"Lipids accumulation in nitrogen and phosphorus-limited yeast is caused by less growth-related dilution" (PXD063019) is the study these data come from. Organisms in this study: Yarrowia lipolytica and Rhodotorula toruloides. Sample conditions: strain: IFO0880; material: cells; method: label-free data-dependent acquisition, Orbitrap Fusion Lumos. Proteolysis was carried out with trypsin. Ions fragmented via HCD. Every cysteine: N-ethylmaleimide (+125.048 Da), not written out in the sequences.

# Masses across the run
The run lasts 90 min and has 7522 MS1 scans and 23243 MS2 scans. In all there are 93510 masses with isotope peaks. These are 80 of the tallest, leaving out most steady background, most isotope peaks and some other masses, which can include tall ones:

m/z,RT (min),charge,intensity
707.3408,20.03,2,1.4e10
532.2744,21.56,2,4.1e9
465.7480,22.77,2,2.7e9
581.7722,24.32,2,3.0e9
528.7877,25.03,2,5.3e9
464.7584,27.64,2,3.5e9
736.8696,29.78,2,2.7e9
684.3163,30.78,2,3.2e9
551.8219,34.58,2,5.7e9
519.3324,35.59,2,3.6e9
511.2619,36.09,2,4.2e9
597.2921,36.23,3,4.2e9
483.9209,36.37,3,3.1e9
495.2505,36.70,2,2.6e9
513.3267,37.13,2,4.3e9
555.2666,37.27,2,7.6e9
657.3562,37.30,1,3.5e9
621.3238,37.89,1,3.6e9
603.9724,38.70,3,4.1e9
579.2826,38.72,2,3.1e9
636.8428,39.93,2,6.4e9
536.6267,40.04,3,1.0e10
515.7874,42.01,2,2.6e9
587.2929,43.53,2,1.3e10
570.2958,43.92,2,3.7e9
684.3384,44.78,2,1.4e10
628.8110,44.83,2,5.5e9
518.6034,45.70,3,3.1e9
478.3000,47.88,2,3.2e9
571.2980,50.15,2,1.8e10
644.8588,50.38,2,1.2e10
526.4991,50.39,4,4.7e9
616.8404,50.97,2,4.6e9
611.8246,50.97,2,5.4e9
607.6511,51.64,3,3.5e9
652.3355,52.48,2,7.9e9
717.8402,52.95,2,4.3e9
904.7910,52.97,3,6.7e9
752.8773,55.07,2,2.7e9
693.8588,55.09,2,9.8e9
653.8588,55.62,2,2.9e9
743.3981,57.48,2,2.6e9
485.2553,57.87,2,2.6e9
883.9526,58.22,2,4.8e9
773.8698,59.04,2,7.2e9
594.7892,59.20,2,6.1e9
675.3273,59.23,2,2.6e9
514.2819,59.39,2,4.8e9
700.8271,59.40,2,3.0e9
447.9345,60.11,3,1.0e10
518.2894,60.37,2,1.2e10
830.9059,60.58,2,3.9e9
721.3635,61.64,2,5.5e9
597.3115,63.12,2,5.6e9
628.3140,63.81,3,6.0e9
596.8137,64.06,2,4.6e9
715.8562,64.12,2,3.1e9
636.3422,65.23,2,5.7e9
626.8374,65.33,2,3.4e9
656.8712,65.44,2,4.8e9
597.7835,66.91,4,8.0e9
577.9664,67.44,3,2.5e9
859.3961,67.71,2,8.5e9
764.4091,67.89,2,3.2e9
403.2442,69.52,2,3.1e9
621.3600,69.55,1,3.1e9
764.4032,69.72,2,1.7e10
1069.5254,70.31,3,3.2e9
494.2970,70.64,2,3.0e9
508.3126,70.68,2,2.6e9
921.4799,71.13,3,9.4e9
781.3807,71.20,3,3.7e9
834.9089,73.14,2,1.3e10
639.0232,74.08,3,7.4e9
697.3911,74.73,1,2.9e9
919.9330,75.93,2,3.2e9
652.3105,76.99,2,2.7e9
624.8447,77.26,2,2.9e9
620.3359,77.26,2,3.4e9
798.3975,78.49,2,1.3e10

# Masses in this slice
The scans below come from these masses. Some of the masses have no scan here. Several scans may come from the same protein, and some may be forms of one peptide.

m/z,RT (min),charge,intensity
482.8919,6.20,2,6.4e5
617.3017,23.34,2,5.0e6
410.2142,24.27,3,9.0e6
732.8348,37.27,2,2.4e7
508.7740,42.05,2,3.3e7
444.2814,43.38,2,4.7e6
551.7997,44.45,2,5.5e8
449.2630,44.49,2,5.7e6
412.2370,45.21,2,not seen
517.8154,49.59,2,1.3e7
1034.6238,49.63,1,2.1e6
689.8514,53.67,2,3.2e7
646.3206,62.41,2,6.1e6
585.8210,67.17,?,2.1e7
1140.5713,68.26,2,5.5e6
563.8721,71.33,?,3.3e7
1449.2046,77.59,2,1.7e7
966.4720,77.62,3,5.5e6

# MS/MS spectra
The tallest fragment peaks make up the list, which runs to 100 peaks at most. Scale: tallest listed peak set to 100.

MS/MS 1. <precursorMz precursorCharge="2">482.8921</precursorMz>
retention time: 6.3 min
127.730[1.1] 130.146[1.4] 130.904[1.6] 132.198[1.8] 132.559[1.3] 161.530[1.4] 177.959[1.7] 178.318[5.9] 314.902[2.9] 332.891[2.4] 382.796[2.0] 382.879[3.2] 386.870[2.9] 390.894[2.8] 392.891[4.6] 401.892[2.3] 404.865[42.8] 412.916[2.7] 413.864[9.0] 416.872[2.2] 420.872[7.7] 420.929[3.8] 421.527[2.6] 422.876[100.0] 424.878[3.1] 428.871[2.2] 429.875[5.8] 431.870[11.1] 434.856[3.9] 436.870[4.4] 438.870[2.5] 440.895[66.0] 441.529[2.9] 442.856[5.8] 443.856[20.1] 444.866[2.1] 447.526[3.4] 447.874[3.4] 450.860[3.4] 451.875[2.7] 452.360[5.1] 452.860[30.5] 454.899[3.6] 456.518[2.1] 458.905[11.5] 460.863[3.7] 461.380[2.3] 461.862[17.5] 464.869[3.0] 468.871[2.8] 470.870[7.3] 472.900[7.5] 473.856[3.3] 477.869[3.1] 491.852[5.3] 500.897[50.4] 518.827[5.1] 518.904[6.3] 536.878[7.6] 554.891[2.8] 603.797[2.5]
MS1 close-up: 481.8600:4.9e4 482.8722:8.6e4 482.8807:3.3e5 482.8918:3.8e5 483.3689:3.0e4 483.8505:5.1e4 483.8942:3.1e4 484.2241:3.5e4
Peptide matches: no reliable match

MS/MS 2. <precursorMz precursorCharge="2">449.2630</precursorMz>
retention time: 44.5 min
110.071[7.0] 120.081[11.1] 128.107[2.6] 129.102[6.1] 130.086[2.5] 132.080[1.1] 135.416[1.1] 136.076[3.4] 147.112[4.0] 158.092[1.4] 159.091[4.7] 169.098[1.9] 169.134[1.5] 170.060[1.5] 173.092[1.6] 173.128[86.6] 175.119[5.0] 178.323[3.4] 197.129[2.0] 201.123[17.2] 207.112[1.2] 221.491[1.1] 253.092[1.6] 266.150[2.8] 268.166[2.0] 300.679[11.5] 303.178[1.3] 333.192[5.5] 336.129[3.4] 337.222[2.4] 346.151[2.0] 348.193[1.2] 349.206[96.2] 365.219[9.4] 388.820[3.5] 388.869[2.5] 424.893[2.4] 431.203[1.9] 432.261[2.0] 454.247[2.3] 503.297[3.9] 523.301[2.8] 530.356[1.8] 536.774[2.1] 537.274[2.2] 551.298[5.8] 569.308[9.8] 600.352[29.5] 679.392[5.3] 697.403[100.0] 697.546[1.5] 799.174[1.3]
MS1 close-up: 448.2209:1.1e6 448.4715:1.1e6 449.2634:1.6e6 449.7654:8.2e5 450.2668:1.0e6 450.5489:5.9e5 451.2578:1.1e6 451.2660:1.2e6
Peptide matches:
1. TVPPAVWK - 99%
From: DNA-directed RNA polymerase subunit (AAT19DRAFT_8942, A0A2T0AIQ4)
Explained peaks: y1-H2O 129.102 | y1-NH3 130.086 | y1 147.112 | immonium W 159.091 | int PA 169.098 | int VP-CO 169.134 | a2 173.128 | int VP 197.129 | b2 201.123 | int PPA 266.150 | int PAV 268.166 | y5²⁺ 300.679 | y2 333.192 | y6²⁺ 349.206 | int VPPA 365.219 | y3 432.261 | int PAVW 454.247 | y4 503.297 | int PPAVW 551.298 | y5 600.352 | y6 697.403

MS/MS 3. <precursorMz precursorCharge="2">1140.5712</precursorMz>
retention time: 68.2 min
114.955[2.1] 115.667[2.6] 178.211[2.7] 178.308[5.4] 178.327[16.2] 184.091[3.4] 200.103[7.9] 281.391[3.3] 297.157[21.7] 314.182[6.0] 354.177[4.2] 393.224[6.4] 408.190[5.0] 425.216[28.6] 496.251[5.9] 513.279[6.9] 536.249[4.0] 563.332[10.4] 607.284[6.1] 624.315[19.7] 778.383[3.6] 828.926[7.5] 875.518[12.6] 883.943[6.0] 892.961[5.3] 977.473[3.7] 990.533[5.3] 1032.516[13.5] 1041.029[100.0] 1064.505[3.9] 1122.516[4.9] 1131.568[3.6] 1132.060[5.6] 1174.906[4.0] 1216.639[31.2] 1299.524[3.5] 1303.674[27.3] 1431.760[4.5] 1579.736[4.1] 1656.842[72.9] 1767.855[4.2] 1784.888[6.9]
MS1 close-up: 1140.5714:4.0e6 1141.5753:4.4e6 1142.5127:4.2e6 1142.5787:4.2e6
Peptide matches:
1. AQPAQQPQQSPEDQALGLFAR - 98%
From: Pre-rRNA-processing protein TSR2 (AAT19DRAFT_8400, A0A2T0AH61)
Explained peaks: b2 200.103 | b3 297.157 | int QQP 354.177 | y3 393.224 | int QPAQ 425.216 | b5 496.251 | y5 563.332 | b6-NH3 607.284 | b6 624.315 | y15²⁺ 828.926 | y8 875.518 | y16-H2O²⁺ 883.943 | y16²⁺ 892.961 | b9 977.473 | y9 990.533 | y19-NH3²⁺ 1032.516 | y19²⁺ 1041.029 | b10 1064.505 | prec-H2O²⁺ 1131.568 | prec-NH3²⁺ 1132.060 | y11 1216.639 | y12 1303.674 | y15 1656.842 | y16-NH3 1767.855 | y16 1784.888

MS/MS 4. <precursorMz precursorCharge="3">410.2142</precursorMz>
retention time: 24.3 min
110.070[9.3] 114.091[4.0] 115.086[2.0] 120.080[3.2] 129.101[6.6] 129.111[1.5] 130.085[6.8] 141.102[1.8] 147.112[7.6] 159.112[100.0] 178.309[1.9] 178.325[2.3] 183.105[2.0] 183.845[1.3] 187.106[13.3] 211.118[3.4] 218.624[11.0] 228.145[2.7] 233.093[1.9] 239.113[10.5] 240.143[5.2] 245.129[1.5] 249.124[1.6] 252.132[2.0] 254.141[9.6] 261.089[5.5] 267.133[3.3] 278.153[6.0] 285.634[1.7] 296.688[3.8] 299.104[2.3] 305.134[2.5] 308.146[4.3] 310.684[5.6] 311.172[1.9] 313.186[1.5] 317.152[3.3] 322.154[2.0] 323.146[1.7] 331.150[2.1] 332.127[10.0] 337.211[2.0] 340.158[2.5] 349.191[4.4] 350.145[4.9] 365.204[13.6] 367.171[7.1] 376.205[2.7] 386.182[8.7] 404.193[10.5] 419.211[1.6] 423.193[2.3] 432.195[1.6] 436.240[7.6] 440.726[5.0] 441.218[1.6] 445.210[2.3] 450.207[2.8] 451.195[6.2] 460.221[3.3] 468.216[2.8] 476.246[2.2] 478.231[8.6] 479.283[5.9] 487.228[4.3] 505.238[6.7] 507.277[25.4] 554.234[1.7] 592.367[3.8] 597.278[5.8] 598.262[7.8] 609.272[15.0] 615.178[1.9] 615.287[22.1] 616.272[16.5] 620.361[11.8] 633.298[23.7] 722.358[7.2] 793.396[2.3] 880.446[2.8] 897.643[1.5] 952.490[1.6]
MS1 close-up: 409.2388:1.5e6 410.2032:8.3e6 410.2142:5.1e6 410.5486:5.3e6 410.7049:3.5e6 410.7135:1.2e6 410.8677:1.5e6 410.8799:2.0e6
Peptide matches:
1. ARHAAIMEAMK - 99%
From: Vacuolar import and degradation protein 21 (FGENESH: predicted gene_9.394, A0A0K3CKG9)
Explained peaks: immonium H 110.070 | y1-H2O 129.101 | y1-NH3 130.085 | y1 147.112 | b3²⁺ 183.105 | b2-NH3 211.118 | b4²⁺ 218.624 | b2 228.145 | b5²⁺ 254.141 | y2 278.153 | b6²⁺ 310.684 | int MEA 332.127 | a3 337.211 | y3 349.191 | b3 365.204 | b7²⁺ 376.205 | b4-NH3 419.211 | b4 436.240 | b8²⁺ 440.726 | int AIME 445.210 | y4-H2O 460.221 | b9²⁺ 476.246 | y4 478.231 | a5 479.283 | b5 507.277 | a6 592.367 | y5 609.272 | b6 620.361 | y6 722.358 | y7 793.396 | b8 880.446

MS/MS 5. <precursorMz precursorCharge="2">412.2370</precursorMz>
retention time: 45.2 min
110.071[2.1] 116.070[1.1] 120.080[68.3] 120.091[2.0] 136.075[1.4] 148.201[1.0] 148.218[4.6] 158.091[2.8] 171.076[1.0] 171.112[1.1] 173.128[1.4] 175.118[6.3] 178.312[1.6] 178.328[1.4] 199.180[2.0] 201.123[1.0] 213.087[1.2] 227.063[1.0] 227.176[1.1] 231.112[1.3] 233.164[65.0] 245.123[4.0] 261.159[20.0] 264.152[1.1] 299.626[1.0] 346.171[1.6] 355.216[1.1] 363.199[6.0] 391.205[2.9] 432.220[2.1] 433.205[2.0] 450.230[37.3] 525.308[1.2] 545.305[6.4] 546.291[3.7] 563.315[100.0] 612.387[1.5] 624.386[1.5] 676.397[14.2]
Peptide matches:
1. FLLSTSR - 99%
From: BY PROTMAP: gi|472582460|gb|EMS20146.1| amidohydrolase family protein [Rhodosporidium toruloides NP11] gi|647402412|emb|CDR48666.1| RHTO0S19e01992g1_1 [Rhodosporidium toruloides] (FGENESH: predicted gene_13.230, A0A0K3CLK1)
Explained peaks: immonium F 120.080 | y1-NH3 158.091 | int LS-CO 173.128 | y1 175.118 | int LL-CO 199.180 | int LS 201.123 | int LL 227.176 | a2 233.164 | y2-NH3 245.123 | b2 261.159 | y3-NH3 346.171 | y3 363.199 | y4-H2O 432.220 | y4-NH3 433.205 | y4 450.230 | y5-H2O 545.305 | y5-NH3 546.291 | y5 563.315 | y6 676.397

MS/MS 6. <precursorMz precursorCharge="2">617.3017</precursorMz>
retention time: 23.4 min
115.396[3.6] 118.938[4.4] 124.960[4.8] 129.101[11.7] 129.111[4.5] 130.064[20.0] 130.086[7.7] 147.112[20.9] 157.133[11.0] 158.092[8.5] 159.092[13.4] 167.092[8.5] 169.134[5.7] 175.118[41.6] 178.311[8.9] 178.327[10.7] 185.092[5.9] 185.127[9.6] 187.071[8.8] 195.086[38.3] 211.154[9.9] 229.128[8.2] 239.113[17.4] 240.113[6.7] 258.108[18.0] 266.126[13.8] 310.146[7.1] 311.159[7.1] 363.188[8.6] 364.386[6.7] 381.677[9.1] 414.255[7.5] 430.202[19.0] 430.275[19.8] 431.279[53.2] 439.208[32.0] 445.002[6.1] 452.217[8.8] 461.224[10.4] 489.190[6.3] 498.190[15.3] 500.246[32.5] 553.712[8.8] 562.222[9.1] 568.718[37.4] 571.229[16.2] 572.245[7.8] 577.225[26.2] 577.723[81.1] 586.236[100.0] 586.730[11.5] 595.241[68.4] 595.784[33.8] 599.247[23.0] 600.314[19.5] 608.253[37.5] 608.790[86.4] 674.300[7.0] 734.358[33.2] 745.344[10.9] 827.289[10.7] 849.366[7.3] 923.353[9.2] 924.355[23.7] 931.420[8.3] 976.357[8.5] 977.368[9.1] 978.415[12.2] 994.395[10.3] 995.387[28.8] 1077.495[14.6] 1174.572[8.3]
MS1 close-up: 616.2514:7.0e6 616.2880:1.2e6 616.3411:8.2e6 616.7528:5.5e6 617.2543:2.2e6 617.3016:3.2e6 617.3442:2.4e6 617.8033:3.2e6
Peptide matches:
1. RVEDSSAWAGR - 90%
From: Vacuolar import and degradation protein 21 (FGENESH: predicted gene_9.394, A0A0K3CKG9)
Explained peaks: a1 129.111 | y1-NH3 158.092 | immonium W 159.092 | y1 175.118 | b4 500.246 | prec-NH3²⁺ 608.790 | b6 674.300 | y7 734.358 | b7 745.344 | y8 849.366 | b8 931.420 | y9 978.415 | y10 1077.495

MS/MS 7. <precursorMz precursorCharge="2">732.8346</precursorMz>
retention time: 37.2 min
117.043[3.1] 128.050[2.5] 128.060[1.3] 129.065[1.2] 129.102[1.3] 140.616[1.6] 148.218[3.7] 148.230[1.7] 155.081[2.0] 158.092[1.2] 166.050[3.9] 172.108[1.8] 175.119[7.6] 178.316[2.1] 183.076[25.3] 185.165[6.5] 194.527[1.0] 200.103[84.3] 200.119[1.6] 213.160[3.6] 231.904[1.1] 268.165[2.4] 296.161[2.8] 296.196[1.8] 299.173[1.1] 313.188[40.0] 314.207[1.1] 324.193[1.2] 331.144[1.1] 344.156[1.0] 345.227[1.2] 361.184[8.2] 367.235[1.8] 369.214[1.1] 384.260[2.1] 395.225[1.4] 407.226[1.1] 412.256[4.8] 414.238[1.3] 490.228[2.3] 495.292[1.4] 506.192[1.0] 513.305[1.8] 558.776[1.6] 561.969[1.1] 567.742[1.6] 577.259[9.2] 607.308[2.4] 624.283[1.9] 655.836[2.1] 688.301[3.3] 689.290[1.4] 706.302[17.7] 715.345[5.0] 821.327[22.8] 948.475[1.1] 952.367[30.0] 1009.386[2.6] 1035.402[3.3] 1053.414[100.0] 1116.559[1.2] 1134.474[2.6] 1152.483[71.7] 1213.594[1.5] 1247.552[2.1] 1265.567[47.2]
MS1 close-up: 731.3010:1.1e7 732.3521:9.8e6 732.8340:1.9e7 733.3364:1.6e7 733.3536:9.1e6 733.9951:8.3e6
Peptide matches:
1. AQIVTMDESEGER - 99%
From: BY PROTMAP: gi|472582460|gb|EMS20146.1| amidohydrolase family protein [Rhodosporidium toruloides NP11] gi|647402412|emb|CDR48666.1| RHTO0S19e01992g1_1 [Rhodosporidium toruloides] (FGENESH: predicted gene_13.230, A0A0K3CLK1)
Explained peaks: y1-NH3 158.092 | a2 172.108 | y1 175.119 | b2-NH3 183.076 | int IV-CO 185.165 | b2 200.103 | int IV 213.160 | b3-NH3 296.161 | int IVT-H2O 296.196 | b3 313.188 | int IVT 314.207 | y3-NH3 344.156 | y3 361.184 | a4 384.260 | b4-NH3 395.225 | b4 412.256 | y4 490.228 | b5-H2O 495.292 | b5 513.305 | y10-H2O²⁺ 567.742 | y5 577.259 | y11-H2O²⁺ 624.283 | y6 706.302 | y7 821.327 | y8 952.367 | y9-H2O 1035.402 | y9 1053.414 | y10-H2O 1134.474 | y10 1152.483 | y11-H2O 1247.552 | y11 1265.567

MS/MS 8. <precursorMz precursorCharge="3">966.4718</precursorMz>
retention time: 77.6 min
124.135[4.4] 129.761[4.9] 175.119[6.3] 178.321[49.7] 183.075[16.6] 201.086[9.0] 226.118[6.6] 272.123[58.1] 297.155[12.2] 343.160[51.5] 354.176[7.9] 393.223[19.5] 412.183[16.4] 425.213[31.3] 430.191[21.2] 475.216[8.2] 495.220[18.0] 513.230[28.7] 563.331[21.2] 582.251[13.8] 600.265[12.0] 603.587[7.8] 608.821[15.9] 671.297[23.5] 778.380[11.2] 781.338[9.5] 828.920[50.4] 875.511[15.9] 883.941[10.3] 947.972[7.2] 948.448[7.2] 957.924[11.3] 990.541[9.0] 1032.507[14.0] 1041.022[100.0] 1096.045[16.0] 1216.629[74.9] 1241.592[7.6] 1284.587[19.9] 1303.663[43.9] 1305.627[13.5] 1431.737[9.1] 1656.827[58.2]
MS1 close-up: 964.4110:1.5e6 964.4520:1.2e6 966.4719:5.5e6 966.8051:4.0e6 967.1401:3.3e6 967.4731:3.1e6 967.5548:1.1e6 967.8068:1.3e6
Against scan 3, this peptide measures about 617.27 Da heavier. Recurring here: that scan's y5, y8, y9, y11, y12, y15, y15²⁺ and y19²⁺.
Peptide matches:
1. [Acetyl]-SAAASTSAQPAQQPQQSPEDQALGLFAR - 99%
From: Pre-rRNA-processing protein TSR2 (AAT19DRAFT_8400, A0A2T0AH61)
Explained peaks: y1 175.119 | b2-H2O 183.075 | b2 201.086 | int QP 226.118 | b3 272.123 | int AQP 297.155 | b4 343.160 | int QQP 354.176 | y3 393.223 | b5-H2O 412.183 | int QPAQ 425.213 | b5 430.191 | b6-H2O 513.230 | y5 563.331 | b7-H2O 600.265 | y11²⁺ 608.821 | b8-H2O 671.297 | y15²⁺ 828.920 | y8 875.511 | y16-H2O²⁺ 883.941 | y17-H2O²⁺ 947.972 | y9 990.541 | y19-NH3²⁺ 1032.507 | y19²⁺ 1041.022 | y20-H2O²⁺ 1096.045 | y11 1216.629 | y12 1303.663 | y13 1431.737 | y15 1656.827

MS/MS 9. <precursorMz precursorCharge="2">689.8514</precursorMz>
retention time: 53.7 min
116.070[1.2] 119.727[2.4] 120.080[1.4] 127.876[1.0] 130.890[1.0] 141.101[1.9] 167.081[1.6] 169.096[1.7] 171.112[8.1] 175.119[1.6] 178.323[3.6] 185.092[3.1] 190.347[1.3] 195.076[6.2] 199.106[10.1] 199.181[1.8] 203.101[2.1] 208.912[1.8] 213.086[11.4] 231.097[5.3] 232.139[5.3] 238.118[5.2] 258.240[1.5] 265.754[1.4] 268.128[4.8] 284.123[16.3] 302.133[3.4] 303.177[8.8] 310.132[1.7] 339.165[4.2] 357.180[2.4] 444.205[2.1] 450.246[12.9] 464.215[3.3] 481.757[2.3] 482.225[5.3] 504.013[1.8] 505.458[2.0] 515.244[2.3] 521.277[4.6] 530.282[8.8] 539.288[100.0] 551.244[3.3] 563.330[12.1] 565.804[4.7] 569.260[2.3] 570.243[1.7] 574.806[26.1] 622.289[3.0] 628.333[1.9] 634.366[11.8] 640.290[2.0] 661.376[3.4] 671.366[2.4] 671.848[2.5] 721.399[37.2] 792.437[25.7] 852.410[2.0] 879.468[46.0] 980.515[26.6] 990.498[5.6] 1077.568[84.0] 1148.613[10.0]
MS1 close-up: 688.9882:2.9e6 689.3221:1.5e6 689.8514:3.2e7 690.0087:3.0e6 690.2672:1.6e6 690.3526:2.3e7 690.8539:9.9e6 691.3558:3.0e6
Peptide matches:
1. ETAPTSASALFAGR - 99%
From: Vacuolar import and degradation protein 21 (FGENESH: predicted gene_9.394, A0A0K3CKG9)
Explained peaks: immonium F 120.080 | int AP-CO 141.101 | int AP 169.096 | int PT-CO 171.112 | y1 175.119 | int PT 199.106 | a2 203.101 | b2-H2O 213.086 | b2 231.097 | y2 232.139 | b3-H2O 284.123 | b3 302.133 | y3 303.177 | int PTSAS 444.205 | y4 450.246 | y10-H2O²⁺ 481.757 | b5-H2O 482.225 | int PTSASA 515.244 | y11-H2O²⁺ 530.282 | y11²⁺ 539.288 | y5 563.330 | y12-H2O²⁺ 565.804 | b6-H2O 569.260 | y12²⁺ 574.806 | y6 634.366 | b7-H2O 640.290 | y7 721.399 | y8 792.437 | y9 879.468 | y10 980.515 | y11 1077.568 | y12 1148.613

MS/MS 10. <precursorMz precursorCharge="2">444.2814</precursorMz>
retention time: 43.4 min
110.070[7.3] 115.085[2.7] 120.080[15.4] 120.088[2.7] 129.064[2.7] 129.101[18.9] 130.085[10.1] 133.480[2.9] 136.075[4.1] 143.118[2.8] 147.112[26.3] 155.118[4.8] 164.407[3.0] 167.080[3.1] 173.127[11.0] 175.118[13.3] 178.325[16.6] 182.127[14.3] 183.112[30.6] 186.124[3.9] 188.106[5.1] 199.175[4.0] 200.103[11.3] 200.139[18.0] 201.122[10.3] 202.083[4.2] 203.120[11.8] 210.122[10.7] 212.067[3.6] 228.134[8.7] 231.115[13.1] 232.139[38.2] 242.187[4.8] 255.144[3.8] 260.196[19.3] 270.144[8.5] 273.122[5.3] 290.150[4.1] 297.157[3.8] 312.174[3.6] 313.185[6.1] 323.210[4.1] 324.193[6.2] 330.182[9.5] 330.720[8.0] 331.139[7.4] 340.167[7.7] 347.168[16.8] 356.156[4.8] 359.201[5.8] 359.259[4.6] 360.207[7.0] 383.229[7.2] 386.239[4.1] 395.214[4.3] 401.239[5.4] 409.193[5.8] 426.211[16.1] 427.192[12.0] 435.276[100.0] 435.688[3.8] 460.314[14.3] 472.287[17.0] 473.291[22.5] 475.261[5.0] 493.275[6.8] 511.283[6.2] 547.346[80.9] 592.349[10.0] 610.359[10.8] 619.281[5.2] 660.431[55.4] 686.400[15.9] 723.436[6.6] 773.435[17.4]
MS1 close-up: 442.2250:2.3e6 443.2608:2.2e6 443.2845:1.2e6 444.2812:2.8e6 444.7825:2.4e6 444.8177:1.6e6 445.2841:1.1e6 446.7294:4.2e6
Peptide matches:
1. QVISTVLK - 99%
From: DNA-directed RNA polymerase subunit (AAT19DRAFT_8942, A0A2T0AIQ4)
Explained peaks: y1-H2O 129.101 | y1-NH3 130.085 | y1 147.112 | int IS-CO 173.127 | int IS-H2O 183.112 | a2 200.139 | int IS 201.122 | b2-H2O 210.122 | b2 228.134 | y2-H2O 242.187 | y2 260.196 | b3-H2O 323.210 | b3-NH3 324.193 | y6²⁺ 330.720 | y3 359.259 | int VIST 401.239 | prec-H2O²⁺ 435.276 | y4 460.314 | b5-H2O 511.283 | y5 547.346 | b6-H2O 610.359 | y6 660.431 | b7-H2O 723.436

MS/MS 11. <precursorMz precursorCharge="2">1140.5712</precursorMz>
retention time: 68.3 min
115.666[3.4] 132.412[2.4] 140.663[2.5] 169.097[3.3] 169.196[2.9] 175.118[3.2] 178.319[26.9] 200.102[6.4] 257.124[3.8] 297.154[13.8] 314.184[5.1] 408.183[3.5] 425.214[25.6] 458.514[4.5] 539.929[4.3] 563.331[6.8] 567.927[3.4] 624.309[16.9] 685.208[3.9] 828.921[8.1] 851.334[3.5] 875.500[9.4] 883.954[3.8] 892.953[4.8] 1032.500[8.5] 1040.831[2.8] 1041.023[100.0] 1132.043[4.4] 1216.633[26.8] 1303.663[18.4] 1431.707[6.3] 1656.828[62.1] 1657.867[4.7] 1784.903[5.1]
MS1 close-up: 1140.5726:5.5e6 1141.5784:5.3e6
The same precursor as scan 3 and at about the same time. Recurring here: scan 3's y8, y11, y12, y15, y15²⁺, y16, y16²⁺ and y19²⁺.
Peptide matches:
1. AQPAQQPQQSPEDQALGLFAR - 98%
From: Pre-rRNA-processing protein TSR2 (AAT19DRAFT_8400, A0A2T0AH61)
Explained peaks: int PA 169.097 | y1 175.118 | b2 200.102 | int QQ 257.124 | b3 297.154 | int QPAQ 425.214 | y5 563.331 | b6 624.309 | y15²⁺ 828.921 | y8 875.500 | y16-H2O²⁺ 883.954 | y16²⁺ 892.953 | y19-NH3²⁺ 1032.500 | y19²⁺ 1041.023 | prec-NH3²⁺ 1132.043 | y11 1216.633 | y12 1303.663 | y13 1431.707 | y15 1656.828 | y16 1784.903

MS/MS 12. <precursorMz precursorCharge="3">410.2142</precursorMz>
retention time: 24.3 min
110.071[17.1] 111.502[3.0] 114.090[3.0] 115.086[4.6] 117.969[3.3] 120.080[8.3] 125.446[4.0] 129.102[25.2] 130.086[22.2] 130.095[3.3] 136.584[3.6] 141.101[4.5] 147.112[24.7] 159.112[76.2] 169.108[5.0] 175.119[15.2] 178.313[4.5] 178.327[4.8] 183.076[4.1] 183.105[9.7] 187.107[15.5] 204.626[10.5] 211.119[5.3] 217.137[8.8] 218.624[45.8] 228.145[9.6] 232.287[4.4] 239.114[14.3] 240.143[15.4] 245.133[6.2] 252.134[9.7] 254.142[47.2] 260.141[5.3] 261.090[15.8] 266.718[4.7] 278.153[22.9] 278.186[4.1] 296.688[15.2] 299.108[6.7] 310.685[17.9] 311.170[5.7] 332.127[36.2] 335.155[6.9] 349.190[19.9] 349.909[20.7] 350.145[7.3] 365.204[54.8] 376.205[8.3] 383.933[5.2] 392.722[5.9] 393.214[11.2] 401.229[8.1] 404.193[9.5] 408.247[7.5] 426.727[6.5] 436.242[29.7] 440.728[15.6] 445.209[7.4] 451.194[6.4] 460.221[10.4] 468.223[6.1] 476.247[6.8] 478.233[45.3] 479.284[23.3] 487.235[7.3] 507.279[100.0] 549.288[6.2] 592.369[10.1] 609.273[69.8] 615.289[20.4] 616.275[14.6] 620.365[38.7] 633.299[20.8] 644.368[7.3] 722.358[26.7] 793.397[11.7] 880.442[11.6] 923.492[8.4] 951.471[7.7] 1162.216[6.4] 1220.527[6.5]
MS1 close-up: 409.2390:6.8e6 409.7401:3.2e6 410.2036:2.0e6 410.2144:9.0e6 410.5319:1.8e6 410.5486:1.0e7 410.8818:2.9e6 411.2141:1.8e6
The same precursor as scan 4 and at about the same time. The peaks in common include that scan's b9²⁺, y1, y2, y3, y4, y5, y6 and y7.
Peptide matches:
1. ARHAAIMEAMK - 99%
From: Vacuolar import and degradation protein 21 (FGENESH: predicted gene_9.394, A0A0K3CKG9)
Explained peaks: immonium H 110.071 | y1-H2O 129.102 | y1-NH3 130.086 | y1 147.112 | b3²⁺ 183.105 | b2-NH3 211.119 | int IM-CO 217.137 | b4²⁺ 218.624 | b2 228.145 | int IM 245.133 | b5²⁺ 254.142 | y2-H2O 260.141 | int ME 261.090 | y2 278.153 | b6²⁺ 310.685 | int MEA 332.127 | y3 349.190 | b3 365.204 | b7²⁺ 376.205 | a4 408.247 | b4 436.242 | b8²⁺ 440.728 | int AIME 445.209 | y4-H2O 460.221 | b9²⁺ 476.247 | y4 478.233 | a5 479.284 | b5 507.279 | a6 592.369 | y5 609.273 | b6 620.365 | y6 722.358 | y7 793.397 | b8 880.442

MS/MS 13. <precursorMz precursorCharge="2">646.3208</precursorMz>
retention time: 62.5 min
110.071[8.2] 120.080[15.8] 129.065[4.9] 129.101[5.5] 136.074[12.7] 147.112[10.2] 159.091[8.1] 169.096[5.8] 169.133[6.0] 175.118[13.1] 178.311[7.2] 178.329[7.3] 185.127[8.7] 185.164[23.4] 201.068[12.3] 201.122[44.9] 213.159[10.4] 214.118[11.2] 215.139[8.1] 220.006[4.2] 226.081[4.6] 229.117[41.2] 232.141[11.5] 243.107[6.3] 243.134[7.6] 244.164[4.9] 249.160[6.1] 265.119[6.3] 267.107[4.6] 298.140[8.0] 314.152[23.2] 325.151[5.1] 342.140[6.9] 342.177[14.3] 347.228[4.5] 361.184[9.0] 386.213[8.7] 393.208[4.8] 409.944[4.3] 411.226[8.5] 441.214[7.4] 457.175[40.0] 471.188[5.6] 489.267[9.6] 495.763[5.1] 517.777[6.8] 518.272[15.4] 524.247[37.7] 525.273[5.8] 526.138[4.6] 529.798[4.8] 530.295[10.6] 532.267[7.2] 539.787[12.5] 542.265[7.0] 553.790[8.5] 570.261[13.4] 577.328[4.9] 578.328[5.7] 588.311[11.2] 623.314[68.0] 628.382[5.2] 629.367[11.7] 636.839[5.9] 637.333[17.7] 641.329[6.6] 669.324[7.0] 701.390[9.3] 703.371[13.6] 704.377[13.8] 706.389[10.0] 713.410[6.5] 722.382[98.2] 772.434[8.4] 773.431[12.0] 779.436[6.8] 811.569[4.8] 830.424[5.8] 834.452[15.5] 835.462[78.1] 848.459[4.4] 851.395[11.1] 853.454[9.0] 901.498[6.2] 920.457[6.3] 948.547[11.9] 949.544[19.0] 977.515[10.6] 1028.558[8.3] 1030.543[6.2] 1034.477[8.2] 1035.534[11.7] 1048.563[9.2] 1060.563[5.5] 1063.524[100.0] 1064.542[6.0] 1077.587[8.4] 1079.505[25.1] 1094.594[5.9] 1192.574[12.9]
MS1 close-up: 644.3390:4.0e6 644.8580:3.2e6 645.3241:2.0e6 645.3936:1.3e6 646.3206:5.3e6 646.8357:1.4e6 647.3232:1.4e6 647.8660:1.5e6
Peptide matches:
1. VECIVVYEGR - 99%
From: BY PROTMAP: gi|472582460|gb|EMS20146.1| amidohydrolase family protein [Rhodosporidium toruloides NP11] gi|647402412|emb|CDR48666.1| RHTO0S19e01992g1_1 [Rhodosporidium toruloides] (FGENESH: predicted gene_13.230, A0A0K3CLK1)
Explained peaks: immonium Y 136.074 | y1 175.118 | int IV-CO 185.164 | a2 201.122 | int IV 213.159 | b2 229.117 | y2 232.141 | y3 361.184 | int CIV 441.214 | b3 457.175 | int ECI 471.188 | y4 524.247 | y8²⁺ 532.267 | a4 542.265 | b4 570.261 | y5 623.314 | a5 641.329 | b5 669.324 | y6-H2O 704.377 | y6 722.382 | y7 835.462 | y8 1063.524 | y9 1192.574

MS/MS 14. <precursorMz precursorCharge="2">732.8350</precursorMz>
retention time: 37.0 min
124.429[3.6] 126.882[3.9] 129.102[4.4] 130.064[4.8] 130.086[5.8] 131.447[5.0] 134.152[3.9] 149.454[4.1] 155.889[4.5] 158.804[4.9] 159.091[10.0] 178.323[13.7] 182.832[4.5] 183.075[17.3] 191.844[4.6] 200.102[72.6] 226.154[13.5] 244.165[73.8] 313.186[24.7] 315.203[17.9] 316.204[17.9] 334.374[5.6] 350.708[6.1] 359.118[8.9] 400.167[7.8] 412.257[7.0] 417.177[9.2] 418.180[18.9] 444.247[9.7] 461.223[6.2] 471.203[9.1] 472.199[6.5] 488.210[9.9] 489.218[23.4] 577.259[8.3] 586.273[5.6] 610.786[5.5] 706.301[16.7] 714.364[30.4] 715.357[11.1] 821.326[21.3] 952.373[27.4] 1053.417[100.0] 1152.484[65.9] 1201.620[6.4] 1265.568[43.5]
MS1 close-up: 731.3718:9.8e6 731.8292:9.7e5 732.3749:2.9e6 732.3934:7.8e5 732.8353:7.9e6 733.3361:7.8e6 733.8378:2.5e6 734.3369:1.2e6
Same precursor as scan 7 and at about the same time. Recurring here: scan 7's b4, y5, y6, y7, y8, y9, y10 and y11.
Peptide matches:
1. AQIVTMDESEGER - 99%
From: BY PROTMAP: gi|472582460|gb|EMS20146.1| amidohydrolase family protein [Rhodosporidium toruloides NP11] gi|647402412|emb|CDR48666.1| RHTO0S19e01992g1_1 [Rhodosporidium toruloides] (FGENESH: predicted gene_13.230, A0A0K3CLK1)
Explained peaks: b2-NH3 183.075 | b2 200.102 | b3 313.186 | b4 412.257 | y5 577.259 | y6 706.301 | y7 821.326 | y8 952.373 | y9 1053.417 | y10 1152.484 | y11 1265.568

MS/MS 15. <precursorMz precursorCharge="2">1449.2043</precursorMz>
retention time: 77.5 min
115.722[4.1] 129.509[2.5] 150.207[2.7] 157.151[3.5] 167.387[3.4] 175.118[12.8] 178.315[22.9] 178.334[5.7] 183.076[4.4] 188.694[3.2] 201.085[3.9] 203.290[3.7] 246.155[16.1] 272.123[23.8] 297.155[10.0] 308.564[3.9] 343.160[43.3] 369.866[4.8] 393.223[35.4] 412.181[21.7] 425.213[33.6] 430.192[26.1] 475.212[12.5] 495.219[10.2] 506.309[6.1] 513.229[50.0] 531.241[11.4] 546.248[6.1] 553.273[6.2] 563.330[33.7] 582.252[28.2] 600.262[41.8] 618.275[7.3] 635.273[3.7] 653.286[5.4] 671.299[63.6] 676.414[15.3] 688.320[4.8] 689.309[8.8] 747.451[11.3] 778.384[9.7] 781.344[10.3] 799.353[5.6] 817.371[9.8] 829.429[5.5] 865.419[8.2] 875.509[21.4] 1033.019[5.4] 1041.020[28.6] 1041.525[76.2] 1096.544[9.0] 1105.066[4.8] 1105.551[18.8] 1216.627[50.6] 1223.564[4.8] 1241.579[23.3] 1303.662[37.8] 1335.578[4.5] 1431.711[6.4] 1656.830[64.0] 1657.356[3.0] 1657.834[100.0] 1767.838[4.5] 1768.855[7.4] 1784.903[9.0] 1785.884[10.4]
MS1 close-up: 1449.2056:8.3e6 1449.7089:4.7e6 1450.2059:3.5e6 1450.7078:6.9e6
The same neutral mass as scan 8, at another charge and at about the same time. The peaks in common include that scan's y3, y5, y8, y11, y12, y13, y15 and y19²⁺.
Peptide matches:
1. [Acetyl]-SAAASTSAQPAQQPQQSPEDQALGLFAR - 99%
From: Pre-rRNA-processing protein TSR2 (AAT19DRAFT_8400, A0A2T0AH61)
Explained peaks: y1 175.118 | b2-H2O 183.076 | b2 201.085 | y2 246.155 | b3 272.123 | int AQP 297.155 | b4 343.160 | y3 393.223 | b5-H2O 412.181 | int QPAQ 425.213 | b5 430.192 | y4 506.309 | b6-H2O 513.229 | b6 531.241 | y5 563.330 | b7-H2O 600.262 | b7 618.275 | b8-H2O 671.299 | y6 676.414 | b8 689.309 | y7 747.451 | b9-H2O 799.353 | b9 817.371 | y8 875.509 | y19²⁺ 1041.020 | y20-NH3²⁺ 1096.544 | y20²⁺ 1105.066 | y11 1216.627 | b13-H2O 1223.564 | b13 1241.579 | y12 1303.662 | y13 1431.711 | y15 1656.830 | y15 13C 1657.834 | y16-NH3 1767.838 | y16-NH3 13C 1768.855 | y16 1784.903

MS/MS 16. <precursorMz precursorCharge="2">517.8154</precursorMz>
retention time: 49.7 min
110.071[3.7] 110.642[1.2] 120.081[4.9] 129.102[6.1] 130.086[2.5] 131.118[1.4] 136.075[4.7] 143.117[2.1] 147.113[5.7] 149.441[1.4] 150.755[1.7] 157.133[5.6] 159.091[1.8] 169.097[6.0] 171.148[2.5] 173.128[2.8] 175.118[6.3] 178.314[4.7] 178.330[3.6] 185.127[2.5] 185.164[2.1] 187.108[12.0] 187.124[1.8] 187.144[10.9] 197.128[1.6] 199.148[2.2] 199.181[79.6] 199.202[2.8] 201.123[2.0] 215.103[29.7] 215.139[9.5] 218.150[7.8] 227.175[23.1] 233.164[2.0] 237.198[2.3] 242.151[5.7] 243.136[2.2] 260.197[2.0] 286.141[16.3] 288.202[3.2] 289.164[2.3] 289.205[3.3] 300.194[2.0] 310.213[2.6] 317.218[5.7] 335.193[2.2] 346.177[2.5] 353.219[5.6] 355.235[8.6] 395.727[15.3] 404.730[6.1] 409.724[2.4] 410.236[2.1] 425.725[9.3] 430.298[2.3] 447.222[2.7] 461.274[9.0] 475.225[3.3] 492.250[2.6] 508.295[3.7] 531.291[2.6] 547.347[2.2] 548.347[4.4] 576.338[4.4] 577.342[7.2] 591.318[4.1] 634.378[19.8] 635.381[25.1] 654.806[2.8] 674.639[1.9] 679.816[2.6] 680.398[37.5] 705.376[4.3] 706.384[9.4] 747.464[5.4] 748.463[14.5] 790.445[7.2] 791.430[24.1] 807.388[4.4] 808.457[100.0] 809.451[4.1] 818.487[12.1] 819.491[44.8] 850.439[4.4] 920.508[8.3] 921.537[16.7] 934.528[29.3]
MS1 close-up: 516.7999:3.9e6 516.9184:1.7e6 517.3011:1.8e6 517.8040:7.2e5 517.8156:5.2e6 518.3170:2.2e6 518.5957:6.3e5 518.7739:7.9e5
Peptide matches:
1. IIQYSLVAK - 99%
From: DNA-directed RNA polymerase subunit (AAT19DRAFT_8942, A0A2T0AIQ4)
Explained peaks: y1-H2O 129.102 | y1-NH3 130.086 | immonium Y 136.075 | y1 147.113 | a2 199.181 | y2-NH3 201.123 | y2 218.150 | b2 227.175 | int IQ 242.151 | y3-NH3 300.194 | y3 317.218 | b3 355.235 | y7-H2O²⁺ 395.727 | y7²⁺ 404.730 | y4 430.298 | y8²⁺ 461.274 | y6 680.398 | y7-H2O 790.445 | y7-NH3 791.430 | y7 808.457 | y8 921.537
Likely also present: VDALSSTVLK (2+, m/z 516.80): b2 215.103 | y2 260.197 | b3 286.141 | y5 547.347 | y6 634.378 | y7 747.464

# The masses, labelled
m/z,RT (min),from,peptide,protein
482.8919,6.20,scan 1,unknown,-
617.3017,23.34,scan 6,RVEDSSAWAGR,Vacuolar import and degradation protein 21 (A0A0K3CKG9)
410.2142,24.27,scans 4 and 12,ARHAAIMEAMK,Vacuolar import and degradation protein 21 (A0A0K3CKG9)
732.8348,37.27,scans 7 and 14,AQIVTMDESEGER,BY PROTMAP: gi|472582460|gb|EMS20146.1| amidohydrolase family protein [Rhodosporidium toruloides NP11] gi|647402412|emb|CDR48666.1| RHTO0S19e01992g1_1 [Rhodosporidium toruloides] (A0A0K3CLK1)
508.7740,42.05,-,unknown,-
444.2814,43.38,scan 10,QVISTVLK,DNA-directed RNA polymerase subunit (A0A2T0AIQ4)
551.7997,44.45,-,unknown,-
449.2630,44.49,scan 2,TVPPAVWK,DNA-directed RNA polymerase subunit (A0A2T0AIQ4)
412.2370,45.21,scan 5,FLLSTSR,BY PROTMAP: gi|472582460|gb|EMS20146.1| amidohydrolase family protein [Rhodosporidium toruloides NP11] gi|647402412|emb|CDR48666.1| RHTO0S19e01992g1_1 [Rhodosporidium toruloides] (A0A0K3CLK1)
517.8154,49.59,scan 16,IIQYSLVAK,DNA-directed RNA polymerase subunit (A0A2T0AIQ4)
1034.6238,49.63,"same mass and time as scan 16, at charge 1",IIQYSLVAK,DNA-directed RNA polymerase subunit (A0A2T0AIQ4)
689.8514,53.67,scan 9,ETAPTSASALFAGR,Vacuolar import and degradation protein 21 (A0A0K3CKG9)
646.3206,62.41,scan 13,VECIVVYEGR,BY PROTMAP: gi|472582460|gb|EMS20146.1| amidohydrolase family protein [Rhodosporidium toruloides NP11] gi|647402412|emb|CDR48666.1| RHTO0S19e01992g1_1 [Rhodosporidium toruloides] (A0A0K3CLK1)
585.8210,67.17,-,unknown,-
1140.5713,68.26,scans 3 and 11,AQPAQQPQQSPEDQALGLFAR,Pre-rRNA-processing protein TSR2 (A0A2T0AH61)
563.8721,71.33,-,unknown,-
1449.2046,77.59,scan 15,[Acetyl]-SAAASTSAQPAQQPQQSPEDQALGLFAR,Pre-rRNA-processing protein TSR2 (A0A2T0AH61)
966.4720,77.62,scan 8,[Acetyl]-SAAASTSAQPAQQPQQSPEDQALGLFAR,Pre-rRNA-processing protein TSR2 (A0A2T0AH61)

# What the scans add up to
- Scans 2, 10 and 16: 3 peptides of DNA-directed RNA polymerase subunit (AAT19DRAFT_8942, A0A2T0AIQ4). These scans cover residues 259-267, 803-810 and 819-826 of its 1782 residues.
- Scans 3, 8, 11 and 15: 2 peptides of Pre-rRNA-processing protein TSR2 (AAT19DRAFT_8400, A0A2T0AH61). These scans cover residues 2-29 of its 240 residues.
- Scans 4, 6, 9 and 12: 3 peptides of Vacuolar import and degradation protein 21 (FGENESH: predicted gene_9.394, A0A0K3CKG9). These scans cover residues 665-675, 724-737 and 860-870 of its 1056 residues.
- Scans 5, 7, 13 and 14: 3 peptides of BY PROTMAP: gi|472582460|gb|EMS20146.1| amidohydrolase family protein [Rhodosporidium toruloides NP11] gi|647402412|emb|CDR48666.1| RHTO0S19e01992g1_1 [Rhodosporidium toruloides] (FGENESH: predicted gene_13.230, A0A0K3CLK1). These scans cover residues 80-92, 96-105 and 297-303 of its 660 residues.